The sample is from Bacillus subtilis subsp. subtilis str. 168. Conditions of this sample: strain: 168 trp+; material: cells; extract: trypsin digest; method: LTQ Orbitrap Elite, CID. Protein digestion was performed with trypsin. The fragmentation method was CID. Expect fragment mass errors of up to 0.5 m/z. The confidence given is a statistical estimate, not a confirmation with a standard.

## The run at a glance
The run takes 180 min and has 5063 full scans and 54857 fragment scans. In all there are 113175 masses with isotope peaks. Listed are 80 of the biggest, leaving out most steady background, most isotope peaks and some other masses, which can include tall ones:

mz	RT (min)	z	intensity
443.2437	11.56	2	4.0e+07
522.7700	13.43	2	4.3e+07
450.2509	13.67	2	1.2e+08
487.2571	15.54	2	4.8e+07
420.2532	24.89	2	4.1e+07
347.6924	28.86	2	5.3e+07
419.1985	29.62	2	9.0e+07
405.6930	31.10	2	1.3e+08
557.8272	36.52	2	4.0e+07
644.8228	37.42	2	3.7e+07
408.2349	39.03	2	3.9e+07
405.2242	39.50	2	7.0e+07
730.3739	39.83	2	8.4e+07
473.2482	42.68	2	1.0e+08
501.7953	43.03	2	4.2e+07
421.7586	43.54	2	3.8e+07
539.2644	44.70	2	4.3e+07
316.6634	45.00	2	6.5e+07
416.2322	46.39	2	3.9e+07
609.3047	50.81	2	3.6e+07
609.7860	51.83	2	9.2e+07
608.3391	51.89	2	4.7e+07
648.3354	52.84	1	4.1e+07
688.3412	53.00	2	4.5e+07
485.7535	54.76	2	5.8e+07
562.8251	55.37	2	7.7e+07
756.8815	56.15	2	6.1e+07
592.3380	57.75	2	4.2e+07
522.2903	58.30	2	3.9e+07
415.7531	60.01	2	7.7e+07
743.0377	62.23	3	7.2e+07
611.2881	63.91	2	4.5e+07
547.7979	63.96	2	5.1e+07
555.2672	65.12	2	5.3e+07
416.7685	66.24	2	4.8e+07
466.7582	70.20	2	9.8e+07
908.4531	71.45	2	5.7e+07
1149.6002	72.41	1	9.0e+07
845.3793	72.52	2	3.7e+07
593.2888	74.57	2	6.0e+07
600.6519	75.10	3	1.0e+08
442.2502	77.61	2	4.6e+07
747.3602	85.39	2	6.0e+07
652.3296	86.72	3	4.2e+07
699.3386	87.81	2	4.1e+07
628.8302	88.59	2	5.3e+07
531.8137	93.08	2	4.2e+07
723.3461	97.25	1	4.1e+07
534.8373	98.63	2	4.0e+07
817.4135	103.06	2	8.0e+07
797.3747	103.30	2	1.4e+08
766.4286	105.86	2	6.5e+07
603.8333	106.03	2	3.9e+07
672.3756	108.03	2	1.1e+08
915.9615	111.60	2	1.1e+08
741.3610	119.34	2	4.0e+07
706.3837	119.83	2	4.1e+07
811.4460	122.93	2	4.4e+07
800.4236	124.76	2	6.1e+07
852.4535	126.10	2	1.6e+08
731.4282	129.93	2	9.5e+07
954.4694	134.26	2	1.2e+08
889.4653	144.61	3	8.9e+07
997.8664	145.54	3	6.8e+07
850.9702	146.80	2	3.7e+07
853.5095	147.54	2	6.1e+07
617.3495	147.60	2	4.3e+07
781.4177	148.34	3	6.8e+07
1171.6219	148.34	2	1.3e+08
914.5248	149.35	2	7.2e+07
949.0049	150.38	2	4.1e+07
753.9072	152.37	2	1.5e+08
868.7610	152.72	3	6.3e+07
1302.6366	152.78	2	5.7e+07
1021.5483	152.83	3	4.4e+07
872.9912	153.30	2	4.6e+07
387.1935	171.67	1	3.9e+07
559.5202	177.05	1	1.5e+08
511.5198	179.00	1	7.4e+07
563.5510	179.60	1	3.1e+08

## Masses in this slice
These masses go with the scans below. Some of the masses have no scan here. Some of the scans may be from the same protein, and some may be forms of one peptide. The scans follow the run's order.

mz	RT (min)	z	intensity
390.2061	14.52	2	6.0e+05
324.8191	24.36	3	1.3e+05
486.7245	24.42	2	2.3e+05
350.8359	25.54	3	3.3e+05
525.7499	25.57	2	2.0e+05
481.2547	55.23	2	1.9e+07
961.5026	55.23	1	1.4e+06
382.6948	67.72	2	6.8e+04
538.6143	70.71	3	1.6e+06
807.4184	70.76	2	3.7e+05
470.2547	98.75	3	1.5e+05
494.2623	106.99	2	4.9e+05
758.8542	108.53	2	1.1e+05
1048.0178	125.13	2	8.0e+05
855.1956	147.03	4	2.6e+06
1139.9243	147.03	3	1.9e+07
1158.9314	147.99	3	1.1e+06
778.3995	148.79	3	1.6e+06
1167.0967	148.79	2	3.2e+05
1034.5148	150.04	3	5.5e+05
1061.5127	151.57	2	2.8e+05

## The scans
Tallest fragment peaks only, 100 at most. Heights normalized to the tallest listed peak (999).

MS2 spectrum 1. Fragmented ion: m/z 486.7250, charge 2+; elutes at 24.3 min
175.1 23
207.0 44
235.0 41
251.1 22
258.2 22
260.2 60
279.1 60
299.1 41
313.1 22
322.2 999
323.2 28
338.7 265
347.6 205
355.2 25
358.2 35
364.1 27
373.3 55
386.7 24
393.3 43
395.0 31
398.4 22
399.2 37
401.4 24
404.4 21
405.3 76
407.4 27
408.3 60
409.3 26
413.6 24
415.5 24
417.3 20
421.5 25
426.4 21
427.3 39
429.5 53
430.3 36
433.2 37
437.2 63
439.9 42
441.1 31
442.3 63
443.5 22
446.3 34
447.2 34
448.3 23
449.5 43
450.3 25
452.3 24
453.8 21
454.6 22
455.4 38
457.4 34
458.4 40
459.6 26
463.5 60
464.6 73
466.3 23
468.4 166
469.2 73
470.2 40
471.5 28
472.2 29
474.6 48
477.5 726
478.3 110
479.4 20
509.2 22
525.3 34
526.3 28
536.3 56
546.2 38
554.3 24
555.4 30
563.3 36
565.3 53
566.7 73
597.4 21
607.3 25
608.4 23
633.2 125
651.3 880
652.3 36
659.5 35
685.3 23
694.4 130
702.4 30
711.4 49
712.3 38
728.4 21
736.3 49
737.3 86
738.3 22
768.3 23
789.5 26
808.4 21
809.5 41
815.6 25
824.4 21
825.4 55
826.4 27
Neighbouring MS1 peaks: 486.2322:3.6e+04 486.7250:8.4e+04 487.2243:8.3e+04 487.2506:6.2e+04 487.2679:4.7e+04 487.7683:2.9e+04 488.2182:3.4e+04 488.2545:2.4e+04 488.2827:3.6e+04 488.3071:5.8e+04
Putative peptide: YDEKDFR (prob. 98%)
Peak identities: 322.2 (y2), 651.3 (b5), 477.5 (p-H2O++), 338.7 (y5-H2O++), 347.6 (y5++), 694.4 (y5), 633.2 (b5-H2O), 437.2 (y3), 279.1 (b2), 536.3 (b4), 565.3 (y4), 652.3 (b5 M+1), 175.1 (y1), 251.1 (a2)

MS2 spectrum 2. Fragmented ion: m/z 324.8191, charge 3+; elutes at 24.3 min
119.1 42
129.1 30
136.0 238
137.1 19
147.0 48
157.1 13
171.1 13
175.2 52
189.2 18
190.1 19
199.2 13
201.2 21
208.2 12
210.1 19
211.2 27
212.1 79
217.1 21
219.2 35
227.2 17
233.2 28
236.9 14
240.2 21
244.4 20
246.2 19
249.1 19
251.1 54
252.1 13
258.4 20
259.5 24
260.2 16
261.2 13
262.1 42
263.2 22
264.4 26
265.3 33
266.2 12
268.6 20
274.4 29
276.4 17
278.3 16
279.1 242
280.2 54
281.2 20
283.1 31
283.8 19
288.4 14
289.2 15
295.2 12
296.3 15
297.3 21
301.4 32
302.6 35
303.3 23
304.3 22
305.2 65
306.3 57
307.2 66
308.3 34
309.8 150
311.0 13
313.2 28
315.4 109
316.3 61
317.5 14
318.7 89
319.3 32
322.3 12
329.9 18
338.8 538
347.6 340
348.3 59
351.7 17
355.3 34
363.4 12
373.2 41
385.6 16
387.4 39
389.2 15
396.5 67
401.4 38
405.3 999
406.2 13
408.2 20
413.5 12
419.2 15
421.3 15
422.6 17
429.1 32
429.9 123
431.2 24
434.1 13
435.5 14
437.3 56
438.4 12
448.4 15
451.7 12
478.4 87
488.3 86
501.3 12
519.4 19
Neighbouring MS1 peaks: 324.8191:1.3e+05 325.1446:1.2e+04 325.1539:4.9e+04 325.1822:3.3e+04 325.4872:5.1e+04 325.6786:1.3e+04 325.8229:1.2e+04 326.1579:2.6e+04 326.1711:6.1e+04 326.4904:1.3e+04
The same neutral mass as scan 1, in a different charge state and at about the same time. Recurring here: that scan's b2, y1, y3 and y5++.
Putative peptide: YDEKDFR (prob. 99%)
Peak identities: 405.3 (y6++), 338.8 (y5-H2O++), 347.6 (y5++), 279.1 (b2), 136.0 (Y immonium), 437.3 (y3), 175.2 (y1), 438.4 (y3 M+1)

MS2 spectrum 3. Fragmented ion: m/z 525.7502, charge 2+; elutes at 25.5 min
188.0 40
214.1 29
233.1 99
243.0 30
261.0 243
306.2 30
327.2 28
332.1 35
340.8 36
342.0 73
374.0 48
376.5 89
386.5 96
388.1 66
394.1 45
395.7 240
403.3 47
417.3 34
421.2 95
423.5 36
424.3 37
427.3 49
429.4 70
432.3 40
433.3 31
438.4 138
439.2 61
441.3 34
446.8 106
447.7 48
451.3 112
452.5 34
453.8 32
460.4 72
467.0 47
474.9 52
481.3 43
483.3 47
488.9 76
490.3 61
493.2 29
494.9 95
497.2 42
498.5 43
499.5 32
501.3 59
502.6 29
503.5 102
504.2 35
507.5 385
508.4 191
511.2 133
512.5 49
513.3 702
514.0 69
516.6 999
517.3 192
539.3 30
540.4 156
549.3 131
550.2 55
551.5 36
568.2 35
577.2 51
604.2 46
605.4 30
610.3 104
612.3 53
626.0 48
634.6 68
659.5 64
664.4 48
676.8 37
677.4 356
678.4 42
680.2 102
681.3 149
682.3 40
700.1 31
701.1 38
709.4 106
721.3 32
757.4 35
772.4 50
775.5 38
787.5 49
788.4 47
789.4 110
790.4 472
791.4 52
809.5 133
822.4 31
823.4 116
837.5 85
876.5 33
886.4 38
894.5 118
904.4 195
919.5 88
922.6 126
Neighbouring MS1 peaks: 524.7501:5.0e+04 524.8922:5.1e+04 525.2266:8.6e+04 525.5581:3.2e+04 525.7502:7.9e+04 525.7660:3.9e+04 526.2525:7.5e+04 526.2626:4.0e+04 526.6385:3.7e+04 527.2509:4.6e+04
Putative peptide: MEIHTYEK (prob. 99%)
Peak identities: 516.6 (p-H2O++), 790.4 (y6), 677.4 (y5), 261.0 (b2), 395.7 (y6++), 904.4 (b7), 540.4 (y4), 511.2 (b4), 233.1 (a2), 421.2 (y3-H2O), 919.5 (y7), 612.3 (b5), 791.4 (y6 M+1), 772.4 (y6-H2O), 678.4 (y5 M+1), 886.4 (b7-H2O), 757.4 (b6-H2O), 243.0 (b2-H2O), 493.2 (b4-H2O)

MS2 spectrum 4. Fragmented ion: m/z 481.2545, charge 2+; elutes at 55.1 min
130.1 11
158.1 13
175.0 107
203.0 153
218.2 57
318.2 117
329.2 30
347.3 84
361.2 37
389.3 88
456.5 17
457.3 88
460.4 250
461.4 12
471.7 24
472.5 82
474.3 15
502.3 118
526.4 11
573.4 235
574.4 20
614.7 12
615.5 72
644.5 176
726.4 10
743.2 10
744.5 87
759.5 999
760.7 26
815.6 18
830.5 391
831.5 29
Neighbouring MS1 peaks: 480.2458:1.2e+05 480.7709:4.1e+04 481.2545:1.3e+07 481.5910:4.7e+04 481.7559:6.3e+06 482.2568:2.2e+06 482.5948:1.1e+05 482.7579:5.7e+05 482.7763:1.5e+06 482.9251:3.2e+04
Putative peptide: MADAILEAK (prob. 99%)
Peak identities: 759.5 (y7), 830.5 (y8), 460.4 (y4), 573.4 (y5), 644.5 (y6), 203.0 (b2), 502.3 (b5), 318.2 (b3), 175.0 (a2), 389.3 (b4), 744.5 (b7), 347.3 (y3), 472.5 (p-H2O++), 615.5 (b6), 218.2 (y2), 361.2 (a4), 329.2 (y3-H2O), 831.5 (y8 M+1), 760.7 (y7 M+1), 574.4 (y5 M+1), 815.6 (b8), 461.4 (y4 M+1), 726.4 (b7-H2O)

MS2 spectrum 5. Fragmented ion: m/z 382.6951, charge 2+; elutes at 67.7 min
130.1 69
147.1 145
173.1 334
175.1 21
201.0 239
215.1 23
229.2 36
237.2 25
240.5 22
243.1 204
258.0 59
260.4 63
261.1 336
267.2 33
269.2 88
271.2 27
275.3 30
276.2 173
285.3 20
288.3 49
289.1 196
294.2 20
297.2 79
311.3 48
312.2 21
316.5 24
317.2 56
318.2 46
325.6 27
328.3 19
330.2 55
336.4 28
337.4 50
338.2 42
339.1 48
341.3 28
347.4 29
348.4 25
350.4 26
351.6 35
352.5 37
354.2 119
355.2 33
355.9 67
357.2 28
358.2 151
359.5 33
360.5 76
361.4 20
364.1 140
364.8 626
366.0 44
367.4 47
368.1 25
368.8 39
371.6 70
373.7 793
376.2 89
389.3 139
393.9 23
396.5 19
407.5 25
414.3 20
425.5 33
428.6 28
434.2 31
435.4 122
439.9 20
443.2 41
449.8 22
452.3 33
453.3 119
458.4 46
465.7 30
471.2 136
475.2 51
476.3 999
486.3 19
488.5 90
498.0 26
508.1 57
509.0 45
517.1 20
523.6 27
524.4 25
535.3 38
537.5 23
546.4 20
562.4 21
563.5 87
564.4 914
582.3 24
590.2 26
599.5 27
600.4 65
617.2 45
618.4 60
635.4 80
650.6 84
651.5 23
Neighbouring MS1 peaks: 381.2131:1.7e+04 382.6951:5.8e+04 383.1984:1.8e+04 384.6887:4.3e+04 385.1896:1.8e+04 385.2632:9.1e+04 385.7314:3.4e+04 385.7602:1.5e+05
Putative peptide: NSSSEIK (prob. 55%)
Peak identities: 476.3 (y4), 373.7 (p-H2O++), 261.1 (a3), 243.1 (y2-NH3), 289.1 (b3), 358.2 (b4-H2O), 147.1 (y1), 389.3 (y3), 376.2 (b4), 618.4 (b6), 271.2 (b3-H2O)

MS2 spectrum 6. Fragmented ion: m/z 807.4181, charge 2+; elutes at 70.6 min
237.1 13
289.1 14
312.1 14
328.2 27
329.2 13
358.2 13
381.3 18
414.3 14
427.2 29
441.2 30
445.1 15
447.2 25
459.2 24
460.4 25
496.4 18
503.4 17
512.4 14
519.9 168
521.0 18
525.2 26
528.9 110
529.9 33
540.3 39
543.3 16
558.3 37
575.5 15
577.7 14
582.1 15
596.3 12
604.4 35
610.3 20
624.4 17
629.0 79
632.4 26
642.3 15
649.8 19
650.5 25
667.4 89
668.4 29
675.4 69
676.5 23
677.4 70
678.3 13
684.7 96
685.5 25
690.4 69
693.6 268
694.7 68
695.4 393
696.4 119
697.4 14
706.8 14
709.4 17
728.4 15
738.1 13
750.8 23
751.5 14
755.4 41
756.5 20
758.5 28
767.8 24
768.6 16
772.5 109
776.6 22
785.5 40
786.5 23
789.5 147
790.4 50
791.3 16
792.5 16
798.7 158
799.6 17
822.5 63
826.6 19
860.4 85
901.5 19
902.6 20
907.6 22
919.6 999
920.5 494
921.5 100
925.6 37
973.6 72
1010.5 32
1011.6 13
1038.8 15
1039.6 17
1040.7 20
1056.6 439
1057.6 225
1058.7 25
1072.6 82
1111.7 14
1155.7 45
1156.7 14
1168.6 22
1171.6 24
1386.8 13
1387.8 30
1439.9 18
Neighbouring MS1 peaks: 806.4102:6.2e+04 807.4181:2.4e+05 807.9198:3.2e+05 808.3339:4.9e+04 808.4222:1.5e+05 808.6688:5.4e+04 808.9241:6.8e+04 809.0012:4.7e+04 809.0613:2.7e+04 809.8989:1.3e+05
Putative peptide: LDETVHPFATTLNR (prob. 99%)
Peak identities: 919.6 (y8), 920.5 (y8 M+1), 1056.6 (y9), 695.4 (b6), 693.6 (y12++), 1057.6 (y9 M+1), 519.9 (y9-H2O++), 798.7 (p-H2O++), 696.4 (b6 M+1), 528.9 (y9++), 667.4 (a6), 629.0 (y11++), 677.4 (b6-H2O), 675.4 (y6), 822.5 (y7), 1155.7 (y10), 540.3 (b5-H2O), 558.3 (b5), 604.4 (y5), 1010.5 (b9), 441.2 (b4-H2O), 460.4 (y8++), 459.2 (b4), 676.5 (y6 M+1), 750.8 (y13++), 1156.7 (y10 M+1), 678.3 (b6-H2O M+1), 1011.6 (b9 M+1)

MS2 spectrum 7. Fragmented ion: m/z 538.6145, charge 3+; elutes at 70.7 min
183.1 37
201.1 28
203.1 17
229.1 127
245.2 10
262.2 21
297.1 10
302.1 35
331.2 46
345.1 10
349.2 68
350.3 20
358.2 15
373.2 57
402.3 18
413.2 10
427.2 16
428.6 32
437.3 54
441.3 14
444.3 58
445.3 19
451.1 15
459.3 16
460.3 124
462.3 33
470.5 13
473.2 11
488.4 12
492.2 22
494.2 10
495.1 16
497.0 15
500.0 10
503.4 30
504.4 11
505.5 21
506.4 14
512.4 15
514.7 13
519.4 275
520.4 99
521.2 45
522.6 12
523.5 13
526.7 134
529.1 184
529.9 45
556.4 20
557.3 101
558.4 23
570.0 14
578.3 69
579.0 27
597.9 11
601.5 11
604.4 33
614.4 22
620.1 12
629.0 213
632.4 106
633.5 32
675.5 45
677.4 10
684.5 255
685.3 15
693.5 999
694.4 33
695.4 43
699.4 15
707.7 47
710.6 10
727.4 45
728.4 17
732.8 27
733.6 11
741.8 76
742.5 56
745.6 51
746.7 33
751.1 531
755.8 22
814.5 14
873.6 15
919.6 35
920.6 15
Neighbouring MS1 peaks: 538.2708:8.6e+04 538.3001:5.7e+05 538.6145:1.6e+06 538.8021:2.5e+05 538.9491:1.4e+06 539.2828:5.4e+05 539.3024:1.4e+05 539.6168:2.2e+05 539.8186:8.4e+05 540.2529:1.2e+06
The same neutral mass as scan 6, in a different charge state and at about the same time. Shared peaks include scan 6's y5, y6, y8, y8++, y9++, y11++, y12++ and y13++.
Putative peptide: LDETVHPFATTLNR (prob. 99%)
Peak identities: 693.5 (y12++), 751.1 (y13++), 684.5 (y12-H2O++), 629.0 (y11++), 529.1 (y9++), 229.1 (b2), 460.3 (y8++), 578.3 (y10++), 675.5 (y6), 695.4 (b6), 919.6 (y8), 604.4 (y5), 503.4 (y4), 201.1 (a2), 920.6 (y8 M+1), 504.4 (y4 M+1)

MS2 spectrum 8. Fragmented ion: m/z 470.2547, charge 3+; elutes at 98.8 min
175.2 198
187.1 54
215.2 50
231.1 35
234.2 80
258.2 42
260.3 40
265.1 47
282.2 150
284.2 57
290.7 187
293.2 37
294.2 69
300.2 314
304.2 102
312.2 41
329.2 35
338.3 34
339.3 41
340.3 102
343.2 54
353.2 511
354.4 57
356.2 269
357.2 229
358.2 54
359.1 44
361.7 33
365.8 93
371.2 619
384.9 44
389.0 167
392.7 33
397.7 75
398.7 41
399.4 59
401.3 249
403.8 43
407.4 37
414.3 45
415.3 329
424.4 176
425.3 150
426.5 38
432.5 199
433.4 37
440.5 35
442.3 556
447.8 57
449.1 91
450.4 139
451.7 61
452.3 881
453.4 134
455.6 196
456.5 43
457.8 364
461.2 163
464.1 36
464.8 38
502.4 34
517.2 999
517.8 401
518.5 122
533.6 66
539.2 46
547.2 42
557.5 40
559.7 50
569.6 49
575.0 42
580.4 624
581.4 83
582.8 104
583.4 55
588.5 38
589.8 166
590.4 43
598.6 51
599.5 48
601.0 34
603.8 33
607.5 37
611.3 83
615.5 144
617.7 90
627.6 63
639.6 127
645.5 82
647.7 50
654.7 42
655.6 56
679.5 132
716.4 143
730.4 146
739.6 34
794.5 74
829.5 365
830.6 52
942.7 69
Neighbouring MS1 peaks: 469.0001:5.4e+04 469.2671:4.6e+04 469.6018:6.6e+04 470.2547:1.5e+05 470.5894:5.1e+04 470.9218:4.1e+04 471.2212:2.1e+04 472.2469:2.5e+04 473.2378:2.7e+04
Putative peptide: MKELIDVLYER (prob. 99%)
Peak identities: 580.4 (y4), 371.2 (b3-H2O), 829.5 (b7), 415.3 (b7++), 175.2 (y1), 290.7 (y4++), 730.4 (b6), 615.5 (b5), 679.5 (y5), 639.6 (y10++), 304.2 (y2), 340.3 (y5++), 365.8 (b6++), 581.4 (y4 M+1), 234.2 (y3++), 794.5 (y6), 830.6 (b7 M+1)

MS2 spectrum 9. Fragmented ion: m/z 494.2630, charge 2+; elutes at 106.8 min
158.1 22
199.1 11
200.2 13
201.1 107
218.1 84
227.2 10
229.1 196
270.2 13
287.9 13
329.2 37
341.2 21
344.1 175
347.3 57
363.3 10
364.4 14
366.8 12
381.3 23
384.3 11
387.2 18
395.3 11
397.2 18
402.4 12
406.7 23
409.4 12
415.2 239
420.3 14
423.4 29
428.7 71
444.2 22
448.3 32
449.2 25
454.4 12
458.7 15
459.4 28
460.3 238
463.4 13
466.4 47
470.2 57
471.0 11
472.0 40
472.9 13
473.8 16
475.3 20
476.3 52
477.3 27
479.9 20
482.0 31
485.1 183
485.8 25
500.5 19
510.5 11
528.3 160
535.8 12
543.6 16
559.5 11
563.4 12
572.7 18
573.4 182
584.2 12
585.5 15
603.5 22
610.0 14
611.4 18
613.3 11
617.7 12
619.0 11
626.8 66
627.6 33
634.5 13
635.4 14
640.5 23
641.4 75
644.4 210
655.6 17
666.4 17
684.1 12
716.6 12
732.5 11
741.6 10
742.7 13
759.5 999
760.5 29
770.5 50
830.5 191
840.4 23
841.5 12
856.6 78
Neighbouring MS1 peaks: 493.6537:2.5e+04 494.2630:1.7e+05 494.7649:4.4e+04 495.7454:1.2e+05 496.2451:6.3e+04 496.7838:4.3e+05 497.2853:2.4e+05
Against scan 4, the neutral mass is about 26.02 Da heavier. Shared peaks include scan 4's y2, y3, y4, y5, y6, y7 and y8. Moved by the same mass: that scan's b2 to 229.1, b3 to 344.1, b4 to 415.2, b5 to 528.3, b6 to 641.4.
Putative peptide: [Delta:H(2)C(2)]-MADAILEAK (prob. 85%)
Peak identities: 759.5 (y7), 415.2 (b4), 460.3 (y4), 644.4 (y6), 229.1 (b2), 830.5 (y8), 485.1 (p-H2O++), 573.4 (y5), 344.1 (b3), 528.3 (b5), 201.1 (a2), 218.1 (y2), 641.4 (b6), 347.3 (y3), 770.5 (b7), 329.2 (y3-H2O), 760.5 (y7 M+1), 158.1 (b1)

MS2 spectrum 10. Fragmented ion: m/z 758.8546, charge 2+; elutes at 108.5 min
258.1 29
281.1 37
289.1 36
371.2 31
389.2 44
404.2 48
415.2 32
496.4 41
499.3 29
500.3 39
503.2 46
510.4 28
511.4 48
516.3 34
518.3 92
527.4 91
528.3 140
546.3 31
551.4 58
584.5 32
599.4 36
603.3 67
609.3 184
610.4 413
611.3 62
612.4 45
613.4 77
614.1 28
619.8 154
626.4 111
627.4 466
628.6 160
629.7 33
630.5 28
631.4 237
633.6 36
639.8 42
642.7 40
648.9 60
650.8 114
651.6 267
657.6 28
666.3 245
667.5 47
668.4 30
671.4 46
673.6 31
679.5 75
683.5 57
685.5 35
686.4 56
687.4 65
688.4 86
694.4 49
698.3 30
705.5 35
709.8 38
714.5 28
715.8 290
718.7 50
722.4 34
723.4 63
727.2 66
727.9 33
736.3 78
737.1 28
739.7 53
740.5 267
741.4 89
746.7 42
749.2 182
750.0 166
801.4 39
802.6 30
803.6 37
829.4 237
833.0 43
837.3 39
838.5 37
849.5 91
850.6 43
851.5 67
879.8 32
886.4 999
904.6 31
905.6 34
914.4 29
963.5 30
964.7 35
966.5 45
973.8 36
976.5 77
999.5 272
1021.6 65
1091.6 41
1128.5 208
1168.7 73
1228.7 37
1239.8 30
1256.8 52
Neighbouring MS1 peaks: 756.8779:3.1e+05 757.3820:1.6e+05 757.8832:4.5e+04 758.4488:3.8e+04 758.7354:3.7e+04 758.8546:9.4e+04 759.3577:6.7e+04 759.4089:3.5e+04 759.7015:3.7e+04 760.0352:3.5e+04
Putative peptide: FLQELGYDFDGGR (prob. 99%)
Peak identities: 886.4 (y8), 999.5 (y9), 666.3 (y6), 631.4 (b5), 829.4 (y7), 1128.5 (y10), 619.8 (y11-H2O++), 518.3 (b4), 688.4 (b6), 613.4 (b5-H2O), 851.5 (b7), 603.3 (a5), 551.4 (y5), 404.2 (y4), 671.4 (b6-NH3), 966.5 (b8), 389.2 (b3), 289.1 (y3), 371.2 (b3-H2O)

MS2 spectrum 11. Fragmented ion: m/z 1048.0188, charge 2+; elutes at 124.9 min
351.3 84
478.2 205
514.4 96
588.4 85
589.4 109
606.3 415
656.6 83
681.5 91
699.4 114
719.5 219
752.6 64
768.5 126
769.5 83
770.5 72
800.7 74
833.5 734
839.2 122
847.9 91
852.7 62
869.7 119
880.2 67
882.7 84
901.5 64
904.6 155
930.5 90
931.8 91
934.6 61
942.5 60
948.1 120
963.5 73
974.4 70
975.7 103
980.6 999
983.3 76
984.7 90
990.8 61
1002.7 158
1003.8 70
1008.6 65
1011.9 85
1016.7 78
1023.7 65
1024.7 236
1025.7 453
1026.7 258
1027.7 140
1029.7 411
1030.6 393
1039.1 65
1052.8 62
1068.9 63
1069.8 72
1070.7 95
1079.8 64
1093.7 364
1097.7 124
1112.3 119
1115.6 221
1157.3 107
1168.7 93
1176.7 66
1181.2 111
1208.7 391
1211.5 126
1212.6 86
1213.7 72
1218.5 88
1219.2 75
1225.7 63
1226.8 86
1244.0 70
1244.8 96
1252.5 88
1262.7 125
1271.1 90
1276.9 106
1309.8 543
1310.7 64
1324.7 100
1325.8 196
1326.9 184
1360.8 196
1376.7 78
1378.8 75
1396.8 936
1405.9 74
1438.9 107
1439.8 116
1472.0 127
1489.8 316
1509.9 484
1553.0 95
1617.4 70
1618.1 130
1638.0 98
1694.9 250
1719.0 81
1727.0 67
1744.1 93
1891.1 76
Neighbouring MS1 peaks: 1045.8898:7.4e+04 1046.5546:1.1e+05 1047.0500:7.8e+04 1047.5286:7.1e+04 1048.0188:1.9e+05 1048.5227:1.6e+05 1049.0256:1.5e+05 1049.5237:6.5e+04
Putative peptide: AESIGQLSTDIFNIQTSDR (prob. 99%)
Peak identities: 980.6 (y8), 1396.8 (y12), 833.5 (y7), 1309.8 (y11), 1509.9 (y13), 606.3 (y5), 1208.7 (y10), 1093.7 (y9), 1489.8 (b14), 1694.9 (y15), 1115.6 (b11), 719.5 (y6), 478.2 (y4), 1002.7 (b10), 904.6 (y16++), 768.5 (b8-H2O), 1262.7 (b12), 1097.7 (b11-H2O), 948.1 (y17++), 699.4 (b7), 589.4 (y5-NH3), 1638.0 (y14), 847.9 (y15++), 681.5 (b7-H2O), 588.4 (y5-H2O), 1719.0 (b16), 1376.7 (b13), 1378.8 (y12-H2O), 963.5 (y8-NH3), 1003.8 (b10 M+1), 1039.1 (p-H2O++), 1310.7 (y11 M+1)

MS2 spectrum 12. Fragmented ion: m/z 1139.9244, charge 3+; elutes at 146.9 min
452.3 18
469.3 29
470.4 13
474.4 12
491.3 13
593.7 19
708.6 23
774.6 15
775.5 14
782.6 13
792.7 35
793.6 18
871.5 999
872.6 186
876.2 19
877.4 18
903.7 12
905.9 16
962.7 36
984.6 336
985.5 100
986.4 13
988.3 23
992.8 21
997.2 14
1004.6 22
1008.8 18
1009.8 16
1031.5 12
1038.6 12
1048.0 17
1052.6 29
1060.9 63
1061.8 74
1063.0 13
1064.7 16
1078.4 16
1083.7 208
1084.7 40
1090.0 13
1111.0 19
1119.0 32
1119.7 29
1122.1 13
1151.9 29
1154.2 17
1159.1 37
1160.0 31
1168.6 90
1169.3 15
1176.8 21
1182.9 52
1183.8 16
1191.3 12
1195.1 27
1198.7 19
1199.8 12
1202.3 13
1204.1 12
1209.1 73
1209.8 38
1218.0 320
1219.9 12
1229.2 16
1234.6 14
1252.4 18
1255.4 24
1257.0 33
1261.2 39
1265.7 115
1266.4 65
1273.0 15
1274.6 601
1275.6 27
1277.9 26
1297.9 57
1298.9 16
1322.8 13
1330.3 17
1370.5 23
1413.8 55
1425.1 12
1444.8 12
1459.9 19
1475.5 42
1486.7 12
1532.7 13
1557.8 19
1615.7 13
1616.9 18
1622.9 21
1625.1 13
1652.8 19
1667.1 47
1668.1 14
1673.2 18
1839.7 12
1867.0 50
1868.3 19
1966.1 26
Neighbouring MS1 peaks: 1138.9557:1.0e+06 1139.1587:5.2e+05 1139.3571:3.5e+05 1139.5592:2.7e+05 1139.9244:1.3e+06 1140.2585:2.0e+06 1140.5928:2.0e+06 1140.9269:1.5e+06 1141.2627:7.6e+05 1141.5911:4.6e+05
Putative peptide: KLNIPIIGIVDTNC[Carbamidomethyl]DPDEIDVVIPANDDAIR (prob. 99%)
Peak identities: 871.5 (y8), 1274.6 (b23++), 984.6 (y9), 1218.0 (b22++), 1083.7 (y10), 872.6 (y8 M+1), 985.5 (y9 M+1), 1168.6 (b21++), 1061.8 (b10), 1297.9 (y12), 1182.9 (y11), 1867.0 (y17), 1667.1 (b15), 1475.5 (y27++), 1084.7 (y10 M+1), 962.7 (b9), 792.7 (b7), 469.3 (b4), 1277.9 (b12), 1370.5 (y25++), 1004.6 (b18++), 1176.8 (b11), 793.6 (b7 M+1), 1298.9 (y12 M+1), 1183.8 (y11 M+1), 1668.1 (b15 M+1), 470.4 (b4 M+1), 1063.0 (b10 M+1)

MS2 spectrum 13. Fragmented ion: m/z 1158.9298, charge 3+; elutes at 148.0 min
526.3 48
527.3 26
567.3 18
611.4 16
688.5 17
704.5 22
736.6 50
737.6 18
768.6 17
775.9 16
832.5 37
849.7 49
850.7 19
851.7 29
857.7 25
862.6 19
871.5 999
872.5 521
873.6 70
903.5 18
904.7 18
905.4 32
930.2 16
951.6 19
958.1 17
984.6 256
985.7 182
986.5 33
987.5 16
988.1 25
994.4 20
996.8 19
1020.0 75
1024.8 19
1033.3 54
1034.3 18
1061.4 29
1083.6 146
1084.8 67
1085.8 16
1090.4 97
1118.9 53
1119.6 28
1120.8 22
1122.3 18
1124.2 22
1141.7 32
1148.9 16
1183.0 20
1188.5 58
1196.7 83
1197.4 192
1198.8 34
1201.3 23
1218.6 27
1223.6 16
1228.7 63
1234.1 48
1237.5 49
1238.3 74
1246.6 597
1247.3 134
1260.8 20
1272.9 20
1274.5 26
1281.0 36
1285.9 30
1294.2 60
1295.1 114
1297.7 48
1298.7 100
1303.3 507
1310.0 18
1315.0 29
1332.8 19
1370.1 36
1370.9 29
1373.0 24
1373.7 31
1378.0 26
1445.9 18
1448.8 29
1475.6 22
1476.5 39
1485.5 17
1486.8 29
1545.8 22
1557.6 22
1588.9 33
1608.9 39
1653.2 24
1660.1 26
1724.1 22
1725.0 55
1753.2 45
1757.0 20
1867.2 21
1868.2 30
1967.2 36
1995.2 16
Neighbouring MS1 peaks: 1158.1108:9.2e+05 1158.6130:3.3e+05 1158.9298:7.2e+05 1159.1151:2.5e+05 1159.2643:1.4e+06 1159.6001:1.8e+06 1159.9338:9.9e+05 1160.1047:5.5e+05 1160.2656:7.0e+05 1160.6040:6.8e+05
Relative to scan 12, this peptide measures about 57.02 Da heavier. Shared peaks include scan 12's y8, y9, y10, y12 and y17. Moved by the same mass, divided by the ion's charge: that scan's b7 to 849.7, b9 to 1020.0, b10 to 1118.9, b15 to 1724.1, b18++ to 1033.3.
Putative peptide: [Carbamidomethyl]-KLNIPIIGIVDTNC[Carbamidomethyl]DPDEIDVVIPANDDAIR (prob. 65%)
Peak identities: 871.5 (y8), 1246.6 (b22++), 872.5 (y8 M+1), 984.6 (y9), 985.7 (y9 M+1), 1083.6 (y10), 1196.7 (b21++), 1020.0 (b9), 1084.8 (y10 M+1), 1228.7 (y22++), 1033.3 (b18++), 1118.9 (b10), 736.6 (b6), 849.7 (b7), 1297.7 (y12), 1608.9 (b14), 1588.9 (y29++), 1448.8 (b13), 1724.1 (b15), 1867.2 (y17), 850.7 (b7 M+1), 737.6 (b6 M+1)

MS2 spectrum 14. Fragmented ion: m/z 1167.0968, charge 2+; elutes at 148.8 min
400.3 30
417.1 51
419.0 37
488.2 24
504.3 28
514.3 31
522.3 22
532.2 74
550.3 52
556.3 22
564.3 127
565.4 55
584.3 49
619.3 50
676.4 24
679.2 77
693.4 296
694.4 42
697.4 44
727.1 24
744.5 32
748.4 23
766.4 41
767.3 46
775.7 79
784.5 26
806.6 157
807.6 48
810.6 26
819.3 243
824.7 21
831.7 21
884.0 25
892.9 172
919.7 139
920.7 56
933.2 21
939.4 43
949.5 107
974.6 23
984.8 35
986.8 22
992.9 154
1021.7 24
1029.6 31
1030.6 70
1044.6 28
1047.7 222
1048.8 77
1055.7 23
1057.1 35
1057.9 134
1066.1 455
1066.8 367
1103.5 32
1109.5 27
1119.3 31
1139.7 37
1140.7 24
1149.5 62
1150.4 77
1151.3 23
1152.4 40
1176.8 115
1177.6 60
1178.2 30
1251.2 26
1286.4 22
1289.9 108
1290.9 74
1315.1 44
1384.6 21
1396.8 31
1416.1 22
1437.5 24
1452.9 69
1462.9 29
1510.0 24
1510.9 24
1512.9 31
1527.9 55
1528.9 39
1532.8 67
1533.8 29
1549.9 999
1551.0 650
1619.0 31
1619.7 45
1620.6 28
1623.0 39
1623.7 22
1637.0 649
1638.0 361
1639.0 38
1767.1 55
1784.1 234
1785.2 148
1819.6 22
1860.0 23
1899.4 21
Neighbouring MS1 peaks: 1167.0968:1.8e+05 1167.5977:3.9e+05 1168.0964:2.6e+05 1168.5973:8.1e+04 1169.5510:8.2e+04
Putative peptide: SDFSLFSPYLEQLIEFNKR (prob. 99%)
Peak identities: 1549.9 (y12), 1551.0 (y12 M+1), 1637.0 (y13), 1066.1 (y17++), 1638.0 (y13 M+1), 693.4 (y5), 819.3 (y13++), 1784.1 (y14), 1047.7 (y8), 892.9 (y14++), 806.6 (y6), 992.9 (y16++), 1785.2 (y14 M+1), 919.7 (y7), 564.3 (y4), 1176.8 (y9), 1289.9 (y10), 949.5 (y15++), 1048.8 (y8 M+1), 1290.9 (y10 M+1), 1030.6 (y8-NH3), 1452.9 (y11), 1177.6 (y9 M+1), 920.7 (y7 M+1), 565.4 (y4 M+1), 1527.9 (b13), 550.3 (b5), 807.6 (y6 M+1), 697.4 (b6), 694.4 (y5 M+1), 766.4 (b7-H2O), 1528.9 (b13 M+1), 1623.0 (b14-H2O), 1139.7 (b10-H2O), 1396.8 (b12-H2O), 1619.0 (y13-H2O), 1029.6 (y8-H2O), 400.3 (y3-NH3), 1044.6 (b9), 784.5 (b7), 1140.7 (b10-H2O M+1), 676.4 (y5-NH3), 522.3 (a5)

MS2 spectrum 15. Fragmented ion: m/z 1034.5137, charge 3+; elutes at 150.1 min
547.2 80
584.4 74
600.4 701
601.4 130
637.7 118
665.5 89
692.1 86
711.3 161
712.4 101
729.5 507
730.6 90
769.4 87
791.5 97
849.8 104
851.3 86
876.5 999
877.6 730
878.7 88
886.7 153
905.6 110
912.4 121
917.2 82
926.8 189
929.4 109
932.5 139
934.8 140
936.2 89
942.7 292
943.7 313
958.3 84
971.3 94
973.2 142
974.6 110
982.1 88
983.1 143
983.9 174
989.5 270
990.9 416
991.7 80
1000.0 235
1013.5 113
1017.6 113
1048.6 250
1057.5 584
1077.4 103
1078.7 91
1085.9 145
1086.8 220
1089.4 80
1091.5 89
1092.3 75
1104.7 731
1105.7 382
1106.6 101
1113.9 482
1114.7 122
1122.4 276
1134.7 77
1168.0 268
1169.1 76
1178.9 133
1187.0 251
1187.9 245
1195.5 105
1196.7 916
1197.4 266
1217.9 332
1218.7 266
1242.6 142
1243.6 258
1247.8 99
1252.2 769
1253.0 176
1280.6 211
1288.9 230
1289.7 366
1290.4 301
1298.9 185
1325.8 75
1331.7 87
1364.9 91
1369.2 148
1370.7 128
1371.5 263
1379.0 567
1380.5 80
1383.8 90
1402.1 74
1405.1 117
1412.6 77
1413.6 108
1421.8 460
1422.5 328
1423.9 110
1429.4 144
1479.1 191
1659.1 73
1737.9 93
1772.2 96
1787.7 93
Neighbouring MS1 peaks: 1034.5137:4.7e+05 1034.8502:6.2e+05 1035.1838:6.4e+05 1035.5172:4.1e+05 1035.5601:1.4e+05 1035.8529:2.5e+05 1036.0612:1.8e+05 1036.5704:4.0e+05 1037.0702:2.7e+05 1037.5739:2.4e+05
Putative peptide: FITYWGYQEHPYDALLDLFEPGVTVK (prob. 99%)
Peak identities: 876.5 (y8), 1104.7 (y10), 600.4 (y6), 1057.5 (b17++), 729.5 (y7), 1113.9 (b18++), 1105.7 (y10 M+1), 1217.9 (y11), 1422.5 (b11), 989.5 (y9), 1168.0 (y20++), 1218.7 (y11 M+1), 1187.0 (b19++ or y21-H2O++), 1000.0 (b16++), 711.3 (b5), 886.7 (b14++), 1085.9 (y19++), 601.4 (y6 M+1), 1370.7 (y23++), 730.6 (y7 M+1), 1325.8 (b10), 1402.1 (y13)

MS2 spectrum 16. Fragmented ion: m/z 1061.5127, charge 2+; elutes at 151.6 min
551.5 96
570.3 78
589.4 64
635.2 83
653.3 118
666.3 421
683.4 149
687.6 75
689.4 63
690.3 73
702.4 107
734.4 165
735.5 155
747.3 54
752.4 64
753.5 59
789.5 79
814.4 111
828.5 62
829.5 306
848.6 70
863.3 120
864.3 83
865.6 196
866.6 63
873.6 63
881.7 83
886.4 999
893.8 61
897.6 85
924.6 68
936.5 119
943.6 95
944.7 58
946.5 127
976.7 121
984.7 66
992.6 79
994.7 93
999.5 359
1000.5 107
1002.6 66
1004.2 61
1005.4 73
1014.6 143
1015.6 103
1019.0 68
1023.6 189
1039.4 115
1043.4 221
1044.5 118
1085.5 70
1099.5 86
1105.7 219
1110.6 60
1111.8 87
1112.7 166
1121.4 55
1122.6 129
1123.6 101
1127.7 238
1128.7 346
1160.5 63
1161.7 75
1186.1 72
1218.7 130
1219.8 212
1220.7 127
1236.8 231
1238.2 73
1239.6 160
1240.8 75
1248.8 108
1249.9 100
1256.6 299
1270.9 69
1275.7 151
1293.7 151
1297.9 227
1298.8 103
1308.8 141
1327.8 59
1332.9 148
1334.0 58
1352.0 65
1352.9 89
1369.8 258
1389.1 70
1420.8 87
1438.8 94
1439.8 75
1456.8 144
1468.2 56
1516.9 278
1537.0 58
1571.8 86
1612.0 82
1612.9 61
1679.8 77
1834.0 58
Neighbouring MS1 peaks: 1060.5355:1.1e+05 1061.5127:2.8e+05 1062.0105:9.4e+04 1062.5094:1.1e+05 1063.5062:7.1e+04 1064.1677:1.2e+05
Against scan 10, the neutral mass is about 605.32 Da heavier. The peaks in common include that scan's y5, y6, y7, y8, y9 and y10. Moved by the same mass: that scan's b3 to 994.7 (b8 here), b5 to 1236.8 (b10 here), b6 to 1293.7 (b11 here), b7 to 1456.8 (b12 here), b8 to 1571.8 (b13 here).
Putative peptide: ELSLYFLQELGYDFDGGR (prob. 99%)
Peak identities: 886.4 (y8), 666.3 (y6), 999.5 (y9), 1128.7 (y10), 829.5 (y7), 1256.6 (y11), 1516.9 (y13), 1369.8 (y12), 1236.8 (b10), 1105.7 (b9-H2O), 1219.8 (b10-NH3), 1239.6 (y11-NH3), 1275.7 (b11-H2O), 1293.7 (b11), 1456.8 (b12), 1218.7 (b10-H2O), 1220.7 (b10-NH3 M+1), 976.7 (b8-H2O), 1000.5 (y9 M+1), 551.5 (y5), 1438.8 (b12-H2O), 994.7 (b8), 1571.8 (b13), 1679.8 (y14), 1240.8 (y11-NH3 M+1), 848.6 (b7-H2O), 1110.6 (y10-H2O), 1834.0 (b15)

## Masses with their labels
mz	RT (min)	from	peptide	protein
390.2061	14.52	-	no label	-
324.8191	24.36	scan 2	YDEKDFR	ypwA
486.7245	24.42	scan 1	YDEKDFR	ypwA
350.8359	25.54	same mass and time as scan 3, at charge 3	MEIHTYEK	ypwA
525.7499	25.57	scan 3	MEIHTYEK	ypwA
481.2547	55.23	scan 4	MADAILEAK	rpsB
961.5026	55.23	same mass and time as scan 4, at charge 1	MADAILEAK	rpsB
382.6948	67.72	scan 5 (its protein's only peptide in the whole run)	NSSSEIK (uncertain)	RES domain-containing protein (A0AAQ3EMX4), if the peptide is right (rests on one peptide)
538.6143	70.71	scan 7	LDETVHPFATTLNR	ypwA
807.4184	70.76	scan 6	LDETVHPFATTLNR	ypwA
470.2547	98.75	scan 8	MKELIDVLYER	ypwA
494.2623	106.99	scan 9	[Delta:H(2)C(2)]-MADAILEAK	rpsB
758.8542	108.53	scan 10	FLQELGYDFDGGR	ypwA
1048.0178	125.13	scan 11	AESIGQLSTDIFNIQTSDR	ypwA
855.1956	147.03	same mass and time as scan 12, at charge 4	KLNIPIIGIVDTNC[Carbamidomethyl]DPDEIDVVIPANDDAIR	rpsB
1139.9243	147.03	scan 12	KLNIPIIGIVDTNC[Carbamidomethyl]DPDEIDVVIPANDDAIR	rpsB
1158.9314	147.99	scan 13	[Carbamidomethyl]-KLNIPIIGIVDTNC[Carbamidomethyl]DPDEIDVVIPANDDAIR (uncertain)	rpsB, if the peptide is right
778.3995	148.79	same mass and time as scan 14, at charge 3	SDFSLFSPYLEQLIEFNKR	ypwA
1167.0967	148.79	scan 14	SDFSLFSPYLEQLIEFNKR	ypwA
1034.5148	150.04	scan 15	FITYWGYQEHPYDALLDLFEPGVTVK	ypwA
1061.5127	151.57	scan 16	ELSLYFLQELGYDFDGGR	ypwA

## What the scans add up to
- Scans 1, 2, 3, 6, 7, 8, 10, 11, 14, 15 and 16: 9 peptides of Carboxypeptidase 1 (ypwA, P50848). These scans cover residues 1-8, 44-73, 124-168, 211-242 and 251-257 of its 501 residues.
- Scans 4, 9 and 12: 2 peptides of Small ribosomal subunit protein uS2 (rpsB, P21464). These scans cover residues 178-208 and 217-225 of its 246 residues. Scan 13 may belong here too.